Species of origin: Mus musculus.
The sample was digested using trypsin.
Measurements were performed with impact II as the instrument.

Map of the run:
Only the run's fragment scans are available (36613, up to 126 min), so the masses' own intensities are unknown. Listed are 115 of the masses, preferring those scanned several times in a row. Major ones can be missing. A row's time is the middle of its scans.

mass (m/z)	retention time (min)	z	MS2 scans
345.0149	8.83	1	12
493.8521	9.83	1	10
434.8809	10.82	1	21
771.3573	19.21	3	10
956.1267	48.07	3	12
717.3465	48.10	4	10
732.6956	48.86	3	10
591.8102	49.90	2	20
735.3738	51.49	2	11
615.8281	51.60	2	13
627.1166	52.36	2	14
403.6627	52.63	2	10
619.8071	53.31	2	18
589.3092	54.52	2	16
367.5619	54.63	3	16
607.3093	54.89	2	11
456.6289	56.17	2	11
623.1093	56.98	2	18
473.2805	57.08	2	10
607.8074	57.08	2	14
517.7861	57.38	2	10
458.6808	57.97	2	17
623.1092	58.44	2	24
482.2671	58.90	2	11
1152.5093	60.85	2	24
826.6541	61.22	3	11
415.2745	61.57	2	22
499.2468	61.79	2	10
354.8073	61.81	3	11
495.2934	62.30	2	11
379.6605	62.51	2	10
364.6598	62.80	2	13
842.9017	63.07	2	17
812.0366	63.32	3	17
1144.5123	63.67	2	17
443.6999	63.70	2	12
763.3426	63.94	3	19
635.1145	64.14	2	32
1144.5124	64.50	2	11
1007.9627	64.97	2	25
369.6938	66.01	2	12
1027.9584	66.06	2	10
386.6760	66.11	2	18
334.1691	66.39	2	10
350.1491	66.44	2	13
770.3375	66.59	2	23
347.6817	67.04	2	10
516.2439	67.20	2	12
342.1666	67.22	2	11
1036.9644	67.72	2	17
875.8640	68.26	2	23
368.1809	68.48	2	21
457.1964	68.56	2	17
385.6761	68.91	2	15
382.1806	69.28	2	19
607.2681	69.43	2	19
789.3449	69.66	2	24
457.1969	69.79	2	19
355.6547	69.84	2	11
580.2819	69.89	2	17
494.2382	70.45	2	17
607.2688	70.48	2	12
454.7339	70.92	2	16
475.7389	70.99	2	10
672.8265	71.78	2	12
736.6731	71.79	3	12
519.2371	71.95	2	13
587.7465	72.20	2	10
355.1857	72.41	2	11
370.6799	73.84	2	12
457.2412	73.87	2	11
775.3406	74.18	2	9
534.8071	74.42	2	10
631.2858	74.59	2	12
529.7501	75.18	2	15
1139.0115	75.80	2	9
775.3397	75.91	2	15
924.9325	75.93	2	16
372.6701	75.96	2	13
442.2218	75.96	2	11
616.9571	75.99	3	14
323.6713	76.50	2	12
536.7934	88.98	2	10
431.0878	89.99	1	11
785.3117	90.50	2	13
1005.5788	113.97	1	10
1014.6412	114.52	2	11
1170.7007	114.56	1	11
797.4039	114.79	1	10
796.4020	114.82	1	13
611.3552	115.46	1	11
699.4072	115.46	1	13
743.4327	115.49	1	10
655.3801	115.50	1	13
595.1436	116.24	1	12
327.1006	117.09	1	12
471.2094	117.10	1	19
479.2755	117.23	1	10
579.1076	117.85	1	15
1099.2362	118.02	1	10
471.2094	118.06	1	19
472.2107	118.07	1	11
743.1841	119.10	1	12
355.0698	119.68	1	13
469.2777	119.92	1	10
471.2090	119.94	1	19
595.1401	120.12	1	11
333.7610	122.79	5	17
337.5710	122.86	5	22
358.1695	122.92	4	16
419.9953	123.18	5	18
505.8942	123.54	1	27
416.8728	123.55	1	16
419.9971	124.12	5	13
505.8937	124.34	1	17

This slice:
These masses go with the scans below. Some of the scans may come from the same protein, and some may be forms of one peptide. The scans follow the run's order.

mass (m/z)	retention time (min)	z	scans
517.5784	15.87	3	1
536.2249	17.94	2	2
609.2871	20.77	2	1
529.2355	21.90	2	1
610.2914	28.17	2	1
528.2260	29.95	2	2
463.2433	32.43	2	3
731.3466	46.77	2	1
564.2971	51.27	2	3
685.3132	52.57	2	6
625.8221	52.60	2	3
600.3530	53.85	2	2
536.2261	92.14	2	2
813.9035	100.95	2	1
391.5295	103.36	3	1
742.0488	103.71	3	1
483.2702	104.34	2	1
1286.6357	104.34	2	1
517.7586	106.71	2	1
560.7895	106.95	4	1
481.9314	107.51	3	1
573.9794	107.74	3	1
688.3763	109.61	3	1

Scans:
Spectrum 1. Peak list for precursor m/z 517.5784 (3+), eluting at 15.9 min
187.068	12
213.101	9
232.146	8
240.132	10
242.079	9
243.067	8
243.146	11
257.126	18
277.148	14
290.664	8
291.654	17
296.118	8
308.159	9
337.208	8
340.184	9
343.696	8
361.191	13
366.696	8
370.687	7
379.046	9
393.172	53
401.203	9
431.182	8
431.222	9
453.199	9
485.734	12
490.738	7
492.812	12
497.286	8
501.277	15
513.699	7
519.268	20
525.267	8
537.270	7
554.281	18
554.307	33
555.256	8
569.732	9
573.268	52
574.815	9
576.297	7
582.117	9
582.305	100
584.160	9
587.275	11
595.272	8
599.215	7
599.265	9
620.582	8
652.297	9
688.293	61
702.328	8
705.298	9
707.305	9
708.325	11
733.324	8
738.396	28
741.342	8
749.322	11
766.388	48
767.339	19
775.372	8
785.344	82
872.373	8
Annotated peaks: 257.126 -> y2 +HT | 573.268 -> y6 | 688.293 -> y7 +D | 785.344 -> y8 +P | 393.172 -> y8^2 | 872.373 -> y9 +S | 582.305 -> b6 | 291.654 -> b6^2 | 340.184 -> b7^2 +P | 766.388 -> b8 +S | 555.256 -> y6-H2O | 767.339 -> y8-H2O | 554.307 -> a6 | 738.396 -> a8
Candidate sequences:
1) RPGAAEPSPDGTTGHT - 0.90

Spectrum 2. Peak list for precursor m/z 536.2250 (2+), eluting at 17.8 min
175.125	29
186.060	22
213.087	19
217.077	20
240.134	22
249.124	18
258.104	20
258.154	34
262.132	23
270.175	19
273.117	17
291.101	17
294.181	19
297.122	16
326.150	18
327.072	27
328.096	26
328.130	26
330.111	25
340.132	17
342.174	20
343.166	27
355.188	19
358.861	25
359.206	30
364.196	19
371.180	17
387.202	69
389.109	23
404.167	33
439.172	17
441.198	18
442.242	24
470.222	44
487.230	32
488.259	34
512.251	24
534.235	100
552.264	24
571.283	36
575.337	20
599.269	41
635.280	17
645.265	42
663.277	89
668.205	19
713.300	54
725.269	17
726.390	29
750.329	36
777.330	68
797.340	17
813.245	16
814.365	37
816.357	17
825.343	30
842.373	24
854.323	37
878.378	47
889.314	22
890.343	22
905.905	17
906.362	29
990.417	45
Annotated peaks: 258.154 -> b2 +RT | 387.202 -> b3 +E | 534.235 -> b4 +M[Oxidation] | 663.277 -> b5 +E | 777.330 -> b6 +N | 906.362 -> b7 +E | 645.265 -> b5-H2O | 359.206 -> a3 | 635.280 -> a5
Candidate sequences:
1) RTEM[Oxidation]ENEF - 0.98

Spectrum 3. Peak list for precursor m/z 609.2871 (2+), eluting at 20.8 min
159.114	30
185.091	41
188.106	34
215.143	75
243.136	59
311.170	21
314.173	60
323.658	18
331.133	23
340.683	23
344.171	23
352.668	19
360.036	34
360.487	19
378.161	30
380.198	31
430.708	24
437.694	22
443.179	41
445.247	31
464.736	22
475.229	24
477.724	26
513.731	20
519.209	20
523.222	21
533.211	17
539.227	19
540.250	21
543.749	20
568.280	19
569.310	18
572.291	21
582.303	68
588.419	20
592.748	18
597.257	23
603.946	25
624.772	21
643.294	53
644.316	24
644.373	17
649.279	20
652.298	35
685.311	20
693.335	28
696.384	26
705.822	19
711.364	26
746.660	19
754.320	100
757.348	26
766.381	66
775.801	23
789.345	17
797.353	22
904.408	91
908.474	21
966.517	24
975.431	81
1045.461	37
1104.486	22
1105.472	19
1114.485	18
Annotated peaks: 643.294 -> y6 | 904.408 -> y9 +SSS | 975.431 -> y10 +A | 1104.486 -> y11 +E | 243.136 -> b2 +IE | 314.173 -> b3 +A | 543.749 -> y11-H2O^2 | 215.143 -> a2
Candidate sequences:
1) IEASSSTVTEGH - 0.30

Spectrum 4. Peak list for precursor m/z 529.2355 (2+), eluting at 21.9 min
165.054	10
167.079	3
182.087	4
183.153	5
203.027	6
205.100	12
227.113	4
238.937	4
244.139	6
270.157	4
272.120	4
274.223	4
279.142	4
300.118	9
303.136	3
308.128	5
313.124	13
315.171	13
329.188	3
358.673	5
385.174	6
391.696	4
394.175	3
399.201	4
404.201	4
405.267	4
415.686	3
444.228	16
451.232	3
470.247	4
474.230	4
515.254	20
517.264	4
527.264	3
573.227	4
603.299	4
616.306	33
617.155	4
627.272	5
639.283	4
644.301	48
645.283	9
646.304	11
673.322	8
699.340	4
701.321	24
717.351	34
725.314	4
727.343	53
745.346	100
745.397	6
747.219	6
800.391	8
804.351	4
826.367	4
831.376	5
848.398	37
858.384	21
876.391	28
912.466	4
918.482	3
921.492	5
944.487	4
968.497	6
Annotated peaks: 313.124 -> y2 +MY | 244.139 -> b2 +SR | 315.171 -> b3 +A | 444.228 -> b4 +E | 515.254 -> b5 +A | 644.301 -> b6 +E | 745.346 -> b7 +T | 876.391 -> b8 +M | 227.113 -> b2-NH3 | 627.272 -> b6-NH3 | 727.343 -> b7-H2O | 858.384 -> b8-H2O | 616.306 -> a6 | 717.351 -> a7 | 848.398 -> a8
Candidate sequences:
1) SRAEAETMY - 0.99

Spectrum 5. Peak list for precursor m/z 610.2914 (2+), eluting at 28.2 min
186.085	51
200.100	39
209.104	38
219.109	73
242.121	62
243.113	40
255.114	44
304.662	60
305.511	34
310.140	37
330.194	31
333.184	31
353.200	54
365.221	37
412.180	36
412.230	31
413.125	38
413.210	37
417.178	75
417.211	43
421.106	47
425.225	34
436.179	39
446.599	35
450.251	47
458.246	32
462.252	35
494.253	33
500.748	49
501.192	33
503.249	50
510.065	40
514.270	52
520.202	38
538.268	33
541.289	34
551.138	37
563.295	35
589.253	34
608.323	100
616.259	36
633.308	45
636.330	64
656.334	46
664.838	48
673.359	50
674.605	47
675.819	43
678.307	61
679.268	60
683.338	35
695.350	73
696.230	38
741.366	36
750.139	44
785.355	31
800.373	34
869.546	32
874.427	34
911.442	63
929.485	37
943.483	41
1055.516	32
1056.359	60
Annotated peaks: 310.140 -> y3 +GSF | 209.104 -> b2 +HA | 450.251 -> b4 +LQ | 608.323 -> b6 +SA | 304.662 -> b6^2 | 695.350 -> b7 +S | 436.179 -> y5-H2O
Candidate sequences:
1) HALQSASAGSGSF - 0.30

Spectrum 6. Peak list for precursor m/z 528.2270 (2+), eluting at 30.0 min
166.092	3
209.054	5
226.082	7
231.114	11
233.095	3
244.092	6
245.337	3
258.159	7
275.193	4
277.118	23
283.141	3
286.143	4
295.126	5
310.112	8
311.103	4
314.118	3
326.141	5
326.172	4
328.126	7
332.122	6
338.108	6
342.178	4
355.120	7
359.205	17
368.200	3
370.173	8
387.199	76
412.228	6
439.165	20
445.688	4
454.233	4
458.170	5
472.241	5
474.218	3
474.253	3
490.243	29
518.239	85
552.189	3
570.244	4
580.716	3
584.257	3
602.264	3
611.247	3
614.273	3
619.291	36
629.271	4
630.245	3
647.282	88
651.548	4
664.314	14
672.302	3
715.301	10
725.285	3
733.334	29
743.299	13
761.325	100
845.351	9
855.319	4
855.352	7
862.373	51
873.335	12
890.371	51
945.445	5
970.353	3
Compared with scan 2, this peptide measures about 16.00 Da lighter. The peaks in common include scan 2's b2 and b3. Shifted by that mass: that scan's b4 to 518.239, b5 to 647.282, b6 to 761.325, b7 to 890.371.
Annotated peaks: 295.126 -> y2 +EF | 258.159 -> b2 +RT | 387.199 -> b3 +E | 518.239 -> b4 +M | 647.282 -> b5 +E | 761.325 -> b6 +N | 890.371 -> b7 +E | 445.688 -> b7^2 | 277.118 -> y2-H2O | 370.173 -> b3-NH3 | 629.271 -> b5-H2O | 873.335 -> b7-NH3 | 359.205 -> a3 | 490.243 -> a4 | 619.291 -> a5 | 733.334 -> a6 | 862.373 -> a7 | 226.082 -> EN-H2O internal | 244.092 -> EN internal
Candidate sequences:
1) RTEMENEF - 0.99

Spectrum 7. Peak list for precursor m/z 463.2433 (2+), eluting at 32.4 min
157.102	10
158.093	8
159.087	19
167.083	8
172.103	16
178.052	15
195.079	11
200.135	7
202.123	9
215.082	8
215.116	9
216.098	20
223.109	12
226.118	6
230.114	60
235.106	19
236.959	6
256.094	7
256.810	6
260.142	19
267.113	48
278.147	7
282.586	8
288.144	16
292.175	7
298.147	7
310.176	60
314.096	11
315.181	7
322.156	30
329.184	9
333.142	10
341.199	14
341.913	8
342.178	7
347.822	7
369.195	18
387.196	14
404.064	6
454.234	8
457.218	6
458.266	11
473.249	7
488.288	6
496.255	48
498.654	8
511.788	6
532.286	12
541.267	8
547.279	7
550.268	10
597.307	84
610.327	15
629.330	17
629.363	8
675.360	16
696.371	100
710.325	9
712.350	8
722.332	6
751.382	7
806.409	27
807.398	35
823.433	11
Annotated peaks: 310.176 -> y2 +YK | 496.255 -> y3 +W | 597.307 -> y4 +T | 696.371 -> y5 +V | 230.114 -> b2 +TQ | 329.184 -> b3 +V | 807.398 -> y6-NH3 | 454.234 -> precursor-H2O^2 | 550.268 -> VTWY internal
Candidate sequences:
1) TQVTWYK - 0.85

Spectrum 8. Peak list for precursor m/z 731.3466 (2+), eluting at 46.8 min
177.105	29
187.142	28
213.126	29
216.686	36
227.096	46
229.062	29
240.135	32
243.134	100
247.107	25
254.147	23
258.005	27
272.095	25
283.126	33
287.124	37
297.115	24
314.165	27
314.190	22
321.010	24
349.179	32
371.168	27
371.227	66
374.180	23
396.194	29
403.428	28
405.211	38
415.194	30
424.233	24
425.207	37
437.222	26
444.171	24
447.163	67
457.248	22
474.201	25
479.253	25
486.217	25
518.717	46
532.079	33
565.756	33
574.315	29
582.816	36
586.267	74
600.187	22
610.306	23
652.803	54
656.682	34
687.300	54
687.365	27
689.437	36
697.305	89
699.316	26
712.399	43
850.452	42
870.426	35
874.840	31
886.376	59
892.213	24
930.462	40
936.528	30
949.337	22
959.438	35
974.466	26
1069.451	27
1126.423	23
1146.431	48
Annotated peaks: 586.267 -> y5 | 687.300 -> y6 +T | 974.466 -> y9 +STV | 243.134 -> b2 +IE | 314.165 -> b3 +A | 565.756 -> y11-H2O^2
Candidate sequences:
1) IEASSSTVTEGHML - 0.50

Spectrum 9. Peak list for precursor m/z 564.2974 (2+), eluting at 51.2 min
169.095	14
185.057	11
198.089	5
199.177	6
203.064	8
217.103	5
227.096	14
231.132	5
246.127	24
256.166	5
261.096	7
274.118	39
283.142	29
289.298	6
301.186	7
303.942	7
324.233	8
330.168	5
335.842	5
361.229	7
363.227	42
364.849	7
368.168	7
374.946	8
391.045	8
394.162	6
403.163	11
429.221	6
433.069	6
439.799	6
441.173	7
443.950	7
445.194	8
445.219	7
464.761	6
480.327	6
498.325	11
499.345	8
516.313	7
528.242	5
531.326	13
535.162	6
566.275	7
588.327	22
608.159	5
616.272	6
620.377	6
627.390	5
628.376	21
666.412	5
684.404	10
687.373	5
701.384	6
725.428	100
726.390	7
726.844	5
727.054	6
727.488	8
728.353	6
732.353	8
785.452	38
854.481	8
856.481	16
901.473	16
Annotated peaks: 531.326 -> y5 | 628.376 -> y6 +P | 725.428 -> y7 +P | 854.481 -> y8 +E | 274.118 -> b2 +SW | 403.163 -> b3 +E | 246.127 -> a2
Candidate sequences:
1) SWEPPAVSVR - 0.60

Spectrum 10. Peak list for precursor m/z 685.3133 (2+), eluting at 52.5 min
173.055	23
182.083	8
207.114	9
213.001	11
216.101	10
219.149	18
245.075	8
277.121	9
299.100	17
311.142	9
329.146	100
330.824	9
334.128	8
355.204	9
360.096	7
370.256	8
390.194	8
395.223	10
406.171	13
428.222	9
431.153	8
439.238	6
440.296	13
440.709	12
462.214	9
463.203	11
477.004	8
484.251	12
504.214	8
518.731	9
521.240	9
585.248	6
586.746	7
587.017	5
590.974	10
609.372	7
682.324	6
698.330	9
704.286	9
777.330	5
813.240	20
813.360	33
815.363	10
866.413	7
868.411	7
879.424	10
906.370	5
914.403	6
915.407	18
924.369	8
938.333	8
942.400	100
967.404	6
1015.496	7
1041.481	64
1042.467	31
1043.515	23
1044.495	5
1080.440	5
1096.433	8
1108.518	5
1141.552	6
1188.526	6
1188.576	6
Annotated peaks: 182.083 -> y1 +Y | 329.146 -> y2 +F | 428.222 -> y3 +V | 355.204 -> b3 +KPE | 698.330 -> b6 +EVD | 813.360 -> b7 +D | 942.400 -> b8 +E | 1041.481 -> b9 +V | 521.240 -> b9^2 | 1188.526 -> b10 +F | 914.403 -> a8
Candidate sequences:
1) KPEEVDDEVFY - 0.98

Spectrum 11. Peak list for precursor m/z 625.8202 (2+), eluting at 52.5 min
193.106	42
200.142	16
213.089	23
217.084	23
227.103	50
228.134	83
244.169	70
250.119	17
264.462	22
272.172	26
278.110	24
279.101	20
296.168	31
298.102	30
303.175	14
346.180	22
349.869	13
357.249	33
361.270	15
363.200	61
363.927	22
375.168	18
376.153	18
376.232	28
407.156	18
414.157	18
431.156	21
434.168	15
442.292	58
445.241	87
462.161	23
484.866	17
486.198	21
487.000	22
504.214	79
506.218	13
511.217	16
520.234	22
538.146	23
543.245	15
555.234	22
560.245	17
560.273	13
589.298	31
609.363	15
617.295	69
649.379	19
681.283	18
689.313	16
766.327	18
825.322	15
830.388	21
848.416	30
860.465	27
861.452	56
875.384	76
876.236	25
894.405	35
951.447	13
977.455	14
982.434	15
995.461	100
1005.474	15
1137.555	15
Annotated peaks: 244.169 -> y2 +PK | 357.249 -> y3 +I | 860.465 -> y8 | 1137.555 -> y11 +GGY | 228.134 -> b3 +LGG | 766.327 -> b7 | 894.405 -> b9 +GA | 560.273 -> y11-H2O^2 | 200.142 -> a3
Candidate sequences:
1) LGGYPDYGAIPK - 0.90

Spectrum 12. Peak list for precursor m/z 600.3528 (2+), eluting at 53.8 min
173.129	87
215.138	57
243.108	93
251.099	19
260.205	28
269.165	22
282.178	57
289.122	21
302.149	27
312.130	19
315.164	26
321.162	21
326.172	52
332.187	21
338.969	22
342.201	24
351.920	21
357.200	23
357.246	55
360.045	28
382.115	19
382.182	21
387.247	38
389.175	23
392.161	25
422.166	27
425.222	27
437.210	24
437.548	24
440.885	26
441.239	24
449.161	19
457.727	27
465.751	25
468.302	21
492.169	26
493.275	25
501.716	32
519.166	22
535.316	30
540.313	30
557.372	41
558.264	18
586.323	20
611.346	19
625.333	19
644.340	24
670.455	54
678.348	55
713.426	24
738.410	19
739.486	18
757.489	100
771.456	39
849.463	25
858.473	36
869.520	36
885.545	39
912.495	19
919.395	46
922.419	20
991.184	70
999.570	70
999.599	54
Annotated peaks: 357.246 -> y3 +PLK | 557.372 -> y5 +LS | 670.455 -> y6 +L | 757.489 -> y7 +S | 885.545 -> y8 +Q | 999.570 -> y9 +N | 315.164 -> b3 +TVN | 739.486 -> y7-H2O | 425.222 -> b4-H2O | 625.333 -> b6-H2O | 738.410 -> b7-H2O | 173.129 -> a2
Candidate sequences:
1) TVNQSLLSPLK - 0.99

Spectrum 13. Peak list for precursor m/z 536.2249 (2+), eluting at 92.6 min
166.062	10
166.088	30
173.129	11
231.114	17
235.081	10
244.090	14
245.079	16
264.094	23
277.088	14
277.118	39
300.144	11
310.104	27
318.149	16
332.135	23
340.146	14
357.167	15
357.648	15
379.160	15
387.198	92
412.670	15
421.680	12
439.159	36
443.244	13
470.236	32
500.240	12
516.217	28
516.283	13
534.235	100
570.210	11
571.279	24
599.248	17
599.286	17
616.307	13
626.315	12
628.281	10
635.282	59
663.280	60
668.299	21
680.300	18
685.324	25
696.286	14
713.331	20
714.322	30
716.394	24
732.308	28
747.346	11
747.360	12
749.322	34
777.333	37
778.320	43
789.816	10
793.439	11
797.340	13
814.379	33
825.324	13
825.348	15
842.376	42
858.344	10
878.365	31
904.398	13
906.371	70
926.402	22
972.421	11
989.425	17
The same precursor as scan 2, but 75 min later. Shared peaks include that scan's b3, b4, b5, b6 and b7.
Annotated peaks: 166.088 -> y1 +F | 387.198 -> b3 +RTE | 534.235 -> b4 +M[Oxidation] | 663.280 -> b5 +E | 332.135 -> b5^2 | 777.333 -> b6 +N | 906.371 -> b7 +E | 277.118 -> y2-H2O | 470.236 -> b4-CH4SO | 516.217 -> b4-H2O | 599.286 -> b5-CH4SO | 635.282 -> a5
Candidate sequences:
1) RTEM[Oxidation]ENEF - 0.95

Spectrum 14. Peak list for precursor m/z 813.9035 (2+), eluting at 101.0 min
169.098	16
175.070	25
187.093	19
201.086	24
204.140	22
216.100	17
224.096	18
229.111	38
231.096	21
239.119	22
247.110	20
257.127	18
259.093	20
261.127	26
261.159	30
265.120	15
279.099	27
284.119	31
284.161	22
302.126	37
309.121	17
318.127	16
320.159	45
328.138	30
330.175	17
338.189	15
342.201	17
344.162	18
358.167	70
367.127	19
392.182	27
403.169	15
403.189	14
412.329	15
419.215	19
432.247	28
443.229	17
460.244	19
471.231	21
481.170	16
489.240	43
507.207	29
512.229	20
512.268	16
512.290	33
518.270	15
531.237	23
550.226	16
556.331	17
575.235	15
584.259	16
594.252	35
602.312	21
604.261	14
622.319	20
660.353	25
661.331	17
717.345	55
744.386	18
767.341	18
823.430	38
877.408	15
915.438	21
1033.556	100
Annotated peaks: 432.247 -> y4 | 660.353 -> y6 +DL | 823.430 -> y7 +Y | 1033.556 -> y9 +PL | 175.070 -> b2 +SS | 594.252 -> b5 +QQY | 460.244 -> y8-NH3^2
Candidate sequences:
1) SSQQYPLYDLDLGK - 0.30

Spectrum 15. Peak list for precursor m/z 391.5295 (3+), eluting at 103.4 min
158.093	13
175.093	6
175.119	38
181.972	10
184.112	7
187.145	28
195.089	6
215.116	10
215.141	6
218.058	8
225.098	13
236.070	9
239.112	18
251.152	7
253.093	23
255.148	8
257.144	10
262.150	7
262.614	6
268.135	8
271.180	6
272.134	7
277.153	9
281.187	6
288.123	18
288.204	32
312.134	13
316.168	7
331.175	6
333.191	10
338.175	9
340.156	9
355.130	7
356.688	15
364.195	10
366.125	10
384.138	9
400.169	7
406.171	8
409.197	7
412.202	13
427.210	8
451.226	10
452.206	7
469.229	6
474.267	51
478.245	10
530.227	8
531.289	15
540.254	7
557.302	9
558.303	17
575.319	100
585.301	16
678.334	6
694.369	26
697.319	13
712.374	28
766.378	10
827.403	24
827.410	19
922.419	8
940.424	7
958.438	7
Annotated peaks: 175.119 -> y1 +R | 288.204 -> y2 +L | 474.267 -> y4 +GE | 575.319 -> y5 +T | 712.374 -> y6 +H | 356.688 -> y6^2 | 827.403 -> y7 +D | 958.438 -> y8 +M | 215.141 -> b2 +TL | 158.093 -> y1-NH3 | 271.180 -> y2-NH3 | 557.302 -> y5-H2O | 694.369 -> y6-H2O | 940.424 -> y8-H2O | 187.145 -> a2 | 225.098 -> DH-CO internal | 239.112 -> HT internal | 253.093 -> DH internal
Candidate sequences:
1) TLMDHTGELR - 0.99

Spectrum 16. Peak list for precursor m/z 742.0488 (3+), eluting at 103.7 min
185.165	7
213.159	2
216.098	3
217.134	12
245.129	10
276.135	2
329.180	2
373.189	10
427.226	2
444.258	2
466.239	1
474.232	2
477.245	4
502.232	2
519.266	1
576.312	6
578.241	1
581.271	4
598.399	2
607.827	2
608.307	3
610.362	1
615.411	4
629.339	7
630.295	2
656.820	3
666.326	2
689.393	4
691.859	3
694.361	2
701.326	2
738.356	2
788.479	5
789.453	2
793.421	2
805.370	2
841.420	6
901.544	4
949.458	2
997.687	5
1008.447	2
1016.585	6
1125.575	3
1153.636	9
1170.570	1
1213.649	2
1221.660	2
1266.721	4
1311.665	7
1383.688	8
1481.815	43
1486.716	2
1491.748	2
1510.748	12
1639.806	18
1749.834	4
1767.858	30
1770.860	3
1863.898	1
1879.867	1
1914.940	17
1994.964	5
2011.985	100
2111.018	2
Annotated peaks: 444.258 -> y4 | 629.339 -> y6 +GQ | 841.420 -> y8 +PD | 1125.575 -> y10 +QR | 1311.665 -> y11 +W | 691.859 -> y12^2 +A | 1510.748 -> y13 +Q | 1639.806 -> y14 +E | 1767.858 -> y15 +Q | 1914.940 -> y16 +F | 2011.985 -> y17 +P | 2111.018 -> y18 +V | 213.159 -> b2 +IV | 427.226 -> y4-NH3 | 1749.834 -> y15-H2O | 949.458 -> y16-NH3^2 | 1994.964 -> y17-NH3 | 185.165 -> a2 | 217.134 -> PF-CO internal | 245.129 -> PF internal | 276.135 -> FQ internal | 373.189 -> PFQ internal | 502.232 -> PFQE internal | 630.295 -> PFQEQ internal | 701.326 -> PFQEQA internal
Candidate sequences:
1) IVPFQEQAWQRPDGQPATR - 0.99

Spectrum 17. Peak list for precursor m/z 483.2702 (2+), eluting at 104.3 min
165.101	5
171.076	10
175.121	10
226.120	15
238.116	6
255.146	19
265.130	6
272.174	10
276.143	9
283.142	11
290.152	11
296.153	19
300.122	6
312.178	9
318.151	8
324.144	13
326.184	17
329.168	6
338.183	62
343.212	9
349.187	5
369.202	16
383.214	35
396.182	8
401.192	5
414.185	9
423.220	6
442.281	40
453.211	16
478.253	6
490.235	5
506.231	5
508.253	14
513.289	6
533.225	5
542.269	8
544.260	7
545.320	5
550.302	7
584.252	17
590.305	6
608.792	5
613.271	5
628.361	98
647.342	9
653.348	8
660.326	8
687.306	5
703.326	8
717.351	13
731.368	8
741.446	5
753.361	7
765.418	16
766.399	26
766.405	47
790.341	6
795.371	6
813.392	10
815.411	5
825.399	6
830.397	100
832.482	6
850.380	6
Annotated peaks: 175.121 -> y1 +R | 272.174 -> y2 +P | 343.212 -> y3 +A | 442.281 -> y4 +V | 628.361 -> y5 +W | 765.418 -> y6 +H | 383.214 -> y6^2 | 338.183 -> b3 +TVH | 255.146 -> y2-NH3 | 326.184 -> y3-NH3
Candidate sequences:
1) TVHWVAPR - 0.99

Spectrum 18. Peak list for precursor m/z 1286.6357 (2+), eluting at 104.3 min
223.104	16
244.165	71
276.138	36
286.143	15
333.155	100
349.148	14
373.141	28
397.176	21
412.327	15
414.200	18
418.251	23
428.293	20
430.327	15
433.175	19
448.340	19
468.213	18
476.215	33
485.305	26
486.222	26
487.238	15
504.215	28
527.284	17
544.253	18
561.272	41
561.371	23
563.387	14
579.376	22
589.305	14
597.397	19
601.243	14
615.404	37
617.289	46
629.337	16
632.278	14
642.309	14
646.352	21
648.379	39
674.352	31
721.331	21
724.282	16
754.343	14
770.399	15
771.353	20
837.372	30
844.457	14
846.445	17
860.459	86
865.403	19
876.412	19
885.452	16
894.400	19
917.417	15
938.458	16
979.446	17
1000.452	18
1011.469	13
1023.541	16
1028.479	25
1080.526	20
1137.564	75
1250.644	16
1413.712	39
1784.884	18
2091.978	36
Compared with scan 11, the neutral mass is about 1321.63 Da heavier. Recurring here: that scan's y2, y8 and y11.
Annotated peaks: 244.165 -> y2 +PK | 428.293 -> y4 +AI | 485.305 -> y5 +G | 648.379 -> y6 +Y | 860.459 -> y8 +PD | 1080.526 -> y10 +GY | 1137.564 -> y11 +G | 1250.644 -> y12 +L | 1413.712 -> y13 +Y | 1784.884 -> y16 +EEL | 276.138 -> b2 +FQ | 333.155 -> b3 +G | 561.272 -> b5 +LD | 674.352 -> b6 +L | 544.253 -> b5-NH3 | 770.399 -> b7-H2O | 771.353 -> b7-NH3 | 1028.479 -> b9-H2O | 286.143 -> GLD internal | 414.200 -> QGLD internal | 433.175 -> GYPD internal | 486.222 -> LNEE internal | 504.215 -> PDYGA internal
Candidate sequences:
1) FQGLDLNEELYLGGYPDYGAIPK - 0.99

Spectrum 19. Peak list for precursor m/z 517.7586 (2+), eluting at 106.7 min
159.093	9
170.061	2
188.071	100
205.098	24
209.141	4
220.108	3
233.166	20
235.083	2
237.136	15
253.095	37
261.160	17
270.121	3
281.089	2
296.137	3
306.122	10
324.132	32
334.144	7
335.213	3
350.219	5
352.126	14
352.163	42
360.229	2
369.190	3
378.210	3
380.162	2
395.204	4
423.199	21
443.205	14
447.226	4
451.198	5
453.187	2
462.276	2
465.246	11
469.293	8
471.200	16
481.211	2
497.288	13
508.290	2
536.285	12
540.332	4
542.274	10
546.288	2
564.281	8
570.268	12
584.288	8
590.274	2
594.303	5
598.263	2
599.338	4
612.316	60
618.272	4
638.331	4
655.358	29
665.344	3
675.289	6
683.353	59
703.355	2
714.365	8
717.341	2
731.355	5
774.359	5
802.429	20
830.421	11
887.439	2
Annotated peaks: 205.098 -> y1 +W | 352.163 -> y2 +F | 423.199 -> y3 +A | 675.289 -> y5 +HD | 774.359 -> y6 +V | 887.439 -> y7 +L | 261.160 -> b2 +FL | 360.229 -> b3 +V | 497.288 -> b4 +H | 612.316 -> b5 +D | 683.353 -> b6 +A | 830.421 -> b7 +F | 594.303 -> b5-H2O | 665.344 -> b6-H2O | 233.166 -> a2 | 469.293 -> a4 | 655.358 -> a6 | 802.429 -> a7 | 324.132 -> HDA internal | 350.219 -> LVH internal | 465.246 -> LVHD internal | 471.200 -> HDAF internal | 159.093 -> imm. W
Candidate sequences:
1) FLVHDAFW - 0.99

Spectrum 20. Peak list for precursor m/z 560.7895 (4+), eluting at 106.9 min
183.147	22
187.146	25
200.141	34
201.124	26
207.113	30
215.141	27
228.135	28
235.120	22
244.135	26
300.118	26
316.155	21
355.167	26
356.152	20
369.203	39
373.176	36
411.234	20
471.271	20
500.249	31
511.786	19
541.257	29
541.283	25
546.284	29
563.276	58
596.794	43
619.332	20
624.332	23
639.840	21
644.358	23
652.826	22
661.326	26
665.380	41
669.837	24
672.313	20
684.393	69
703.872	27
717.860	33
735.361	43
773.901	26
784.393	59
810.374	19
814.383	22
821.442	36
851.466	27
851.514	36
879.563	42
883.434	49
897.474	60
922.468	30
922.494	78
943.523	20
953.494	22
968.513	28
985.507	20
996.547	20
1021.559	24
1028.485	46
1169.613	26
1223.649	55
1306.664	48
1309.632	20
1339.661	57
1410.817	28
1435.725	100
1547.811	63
Annotated peaks: 369.203 -> y3 +HGR | 821.442 -> y7 | 922.494 -> y8 +T | 1021.559 -> y9 +V | 1223.649 -> y11 +TT | 669.837 -> y12^2 +D | 735.361 -> y13^2 +M | 661.326 -> y12-NH3^2 | 541.257 -> b6-H2O
Candidate sequences:
1) SVGLSDIVMDTTVTHTTIHGR - 0.90

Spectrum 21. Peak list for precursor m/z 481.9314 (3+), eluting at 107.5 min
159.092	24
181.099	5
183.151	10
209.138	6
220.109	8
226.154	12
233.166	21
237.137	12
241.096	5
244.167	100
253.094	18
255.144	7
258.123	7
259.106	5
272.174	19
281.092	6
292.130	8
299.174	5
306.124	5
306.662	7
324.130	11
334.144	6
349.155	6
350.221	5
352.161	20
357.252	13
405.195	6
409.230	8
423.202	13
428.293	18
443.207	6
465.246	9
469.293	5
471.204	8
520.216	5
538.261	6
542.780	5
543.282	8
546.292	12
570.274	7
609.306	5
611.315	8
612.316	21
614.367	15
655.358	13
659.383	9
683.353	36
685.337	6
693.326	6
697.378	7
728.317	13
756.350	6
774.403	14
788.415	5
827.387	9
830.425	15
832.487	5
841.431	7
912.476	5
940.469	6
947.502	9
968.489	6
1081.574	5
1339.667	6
Against scan 19, this peptide measures about 409.27 Da heavier. Recurring here: that scan's b5, b6 and b7. Moved by the same mass: scan 19's y1 to 614.367 (y5 here), y3 to 832.487 (y7 here).
Annotated peaks: 244.167 -> y2 +PK | 357.252 -> y3 +L | 428.293 -> y4 +A | 614.367 -> y5 +W | 832.487 -> y7 +AF | 947.502 -> y8 +D | 542.780 -> y9^2 +H | 612.316 -> b5 | 306.662 -> b5^2 | 683.353 -> b6 +A | 830.425 -> b7 +F | 226.154 -> y2-H2O | 299.174 -> y5-NH3^2 | 465.246 -> y8-H2O^2 | 233.166 -> a2 | 655.358 -> a6 | 237.137 -> VH internal | 253.094 -> HD internal | 258.123 -> WA internal | 324.130 -> HDA internal | 334.144 -> DAF internal | 350.221 -> LVH internal | 352.161 -> VHD internal | 405.195 -> AFW internal | 423.202 -> VHDA internal | 471.204 -> HDAF internal | 159.092 -> imm. W
Candidate sequences:
1) FLVHDAFWALPK - 0.99

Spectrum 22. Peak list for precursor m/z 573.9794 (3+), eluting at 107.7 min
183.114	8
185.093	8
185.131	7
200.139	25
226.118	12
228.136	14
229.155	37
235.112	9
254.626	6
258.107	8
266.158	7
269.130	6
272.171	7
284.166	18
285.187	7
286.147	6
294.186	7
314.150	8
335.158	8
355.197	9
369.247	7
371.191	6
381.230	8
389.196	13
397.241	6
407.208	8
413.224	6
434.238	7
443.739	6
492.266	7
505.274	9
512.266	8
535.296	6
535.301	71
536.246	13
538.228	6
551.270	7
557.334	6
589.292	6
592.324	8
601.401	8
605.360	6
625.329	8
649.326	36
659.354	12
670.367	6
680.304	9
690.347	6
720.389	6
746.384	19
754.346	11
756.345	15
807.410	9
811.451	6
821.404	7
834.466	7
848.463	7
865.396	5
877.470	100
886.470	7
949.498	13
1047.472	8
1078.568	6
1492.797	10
Annotated peaks: 381.230 -> y3 +PHK | 535.301 -> y5 +PG | 834.466 -> y7 +WI | 949.498 -> y8 +D | 1492.797 -> y13 | 228.136 -> b2 +NI | 886.470 -> b8 | 200.139 -> a2 | 389.196 -> PGPH internal
Candidate sequences:
1) NIFPSVLDWIPGPHK - 0.70

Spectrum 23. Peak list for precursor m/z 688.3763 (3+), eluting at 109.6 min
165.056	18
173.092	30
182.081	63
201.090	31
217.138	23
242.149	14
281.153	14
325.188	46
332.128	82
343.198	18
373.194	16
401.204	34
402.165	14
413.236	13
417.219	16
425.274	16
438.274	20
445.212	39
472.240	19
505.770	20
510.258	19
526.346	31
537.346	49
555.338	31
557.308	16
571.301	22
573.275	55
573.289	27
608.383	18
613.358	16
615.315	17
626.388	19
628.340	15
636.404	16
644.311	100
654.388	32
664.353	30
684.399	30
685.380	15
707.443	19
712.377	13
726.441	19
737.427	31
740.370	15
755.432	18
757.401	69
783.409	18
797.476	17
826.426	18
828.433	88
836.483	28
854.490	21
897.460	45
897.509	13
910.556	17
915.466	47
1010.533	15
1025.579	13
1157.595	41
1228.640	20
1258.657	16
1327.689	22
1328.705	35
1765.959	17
Annotated peaks: 182.081 -> y1 +Y | 281.153 -> y2 +V | 510.258 -> y4 +QT | 201.090 -> b2 +AE | 332.128 -> b3 +M | 445.212 -> b4 +L | 573.275 -> b5 +Q | 644.311 -> b6 +A | 757.401 -> b7 +L | 828.433 -> b8 +A | 915.466 -> b9 +S | 1157.595 -> b11 +LE | 1228.640 -> b12 +A | 1327.689 -> b13 +V | 740.370 -> b7-NH3 | 897.460 -> b9-H2O | 1010.533 -> b10-H2O | 1765.959 -> b17-NH3 | 173.092 -> a2 | 417.219 -> a4 | 242.149 -> LQ internal | 325.188 -> LQT-H2O internal | 343.198 -> LQT internal | 373.194 -> MLQ internal | 401.204 -> ASLE internal
Candidate sequences:
1) AEMLQALASLEAVLLQTVY - 0.99

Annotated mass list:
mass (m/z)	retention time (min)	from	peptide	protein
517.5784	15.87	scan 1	RPGAAEPSPDGTTGHT	Fn1
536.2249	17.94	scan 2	RTEM[Oxidation]ENEF	Krt8 (or a close relative)
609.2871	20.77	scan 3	IEASSSTVTEGH (only a guess)	a variant or close relative of Hspg2, if the peptide is right
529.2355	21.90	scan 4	SRAEAETMY	Krt8 (or a close relative)
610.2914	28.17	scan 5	HALQSASAGSGSF (only a guess)	Fn1, if the peptide is right
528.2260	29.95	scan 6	RTEMENEF	Krt8 (or a close relative)
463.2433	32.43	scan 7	TQVTWYK	a variant or close relative of Hspg2
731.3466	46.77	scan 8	IEASSSTVTEGHML (uncertain)	a variant or close relative of Hspg2, if the peptide is right
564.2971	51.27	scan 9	SWEPPAVSVR (uncertain)	Fn1, if the peptide is right
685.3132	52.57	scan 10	KPEEVDDEVFY	Otc
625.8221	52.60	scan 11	LGGYPDYGAIPK	Hspg2
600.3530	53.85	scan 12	TVNQSLLSPLK	Krt8 (or a close relative)
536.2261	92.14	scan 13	RTEM[Oxidation]ENEF	Krt8 (or a close relative)
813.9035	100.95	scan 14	SSQQYPLYDLDLGK (only a guess)	Dsp, if the peptide is right
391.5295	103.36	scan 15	TLMDHTGELR	Keg1
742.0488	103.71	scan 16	IVPFQEQAWQRPDGQPATR	Hspg2
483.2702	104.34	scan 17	TVHWVAPR	Fn1
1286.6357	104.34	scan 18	FQGLDLNEELYLGGYPDYGAIPK	Hspg2
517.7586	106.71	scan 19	FLVHDAFW	Hspg2
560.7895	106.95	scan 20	SVGLSDIVMDTTVTHTTIHGR	Hspg2
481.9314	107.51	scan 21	FLVHDAFWALPK	Hspg2
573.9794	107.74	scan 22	NIFPSVLDWIPGPHK (uncertain)	Cyp2f2, if the peptide is right
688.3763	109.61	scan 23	AEMLQALASLEAVLLQTVY	Hspg2

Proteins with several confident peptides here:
- Scans 1 and 17: 2 peptides of Fibronectin (Fn1, P11276). These scans cover residues 1465-1472 and 2425-2440 of its 2477 residues. Scans 5 and 9 may belong here too.
- Scans 2, 4, 6, 12 and 13: 3 peptides of Keratin, type II cytoskeletal 8 (Krt8, P11679). These scans cover residues 73-83, 192-199 and 280-288 of its 490 residues.
- Scans 7, 11, 16, 18, 19, 20, 21 and 23: 8 peptides of Basement membrane-specific heparan sulfate proteoglycan core protein (Hspg2, Q05793) or of its close relatives. Scans 3 and 8 may belong here too.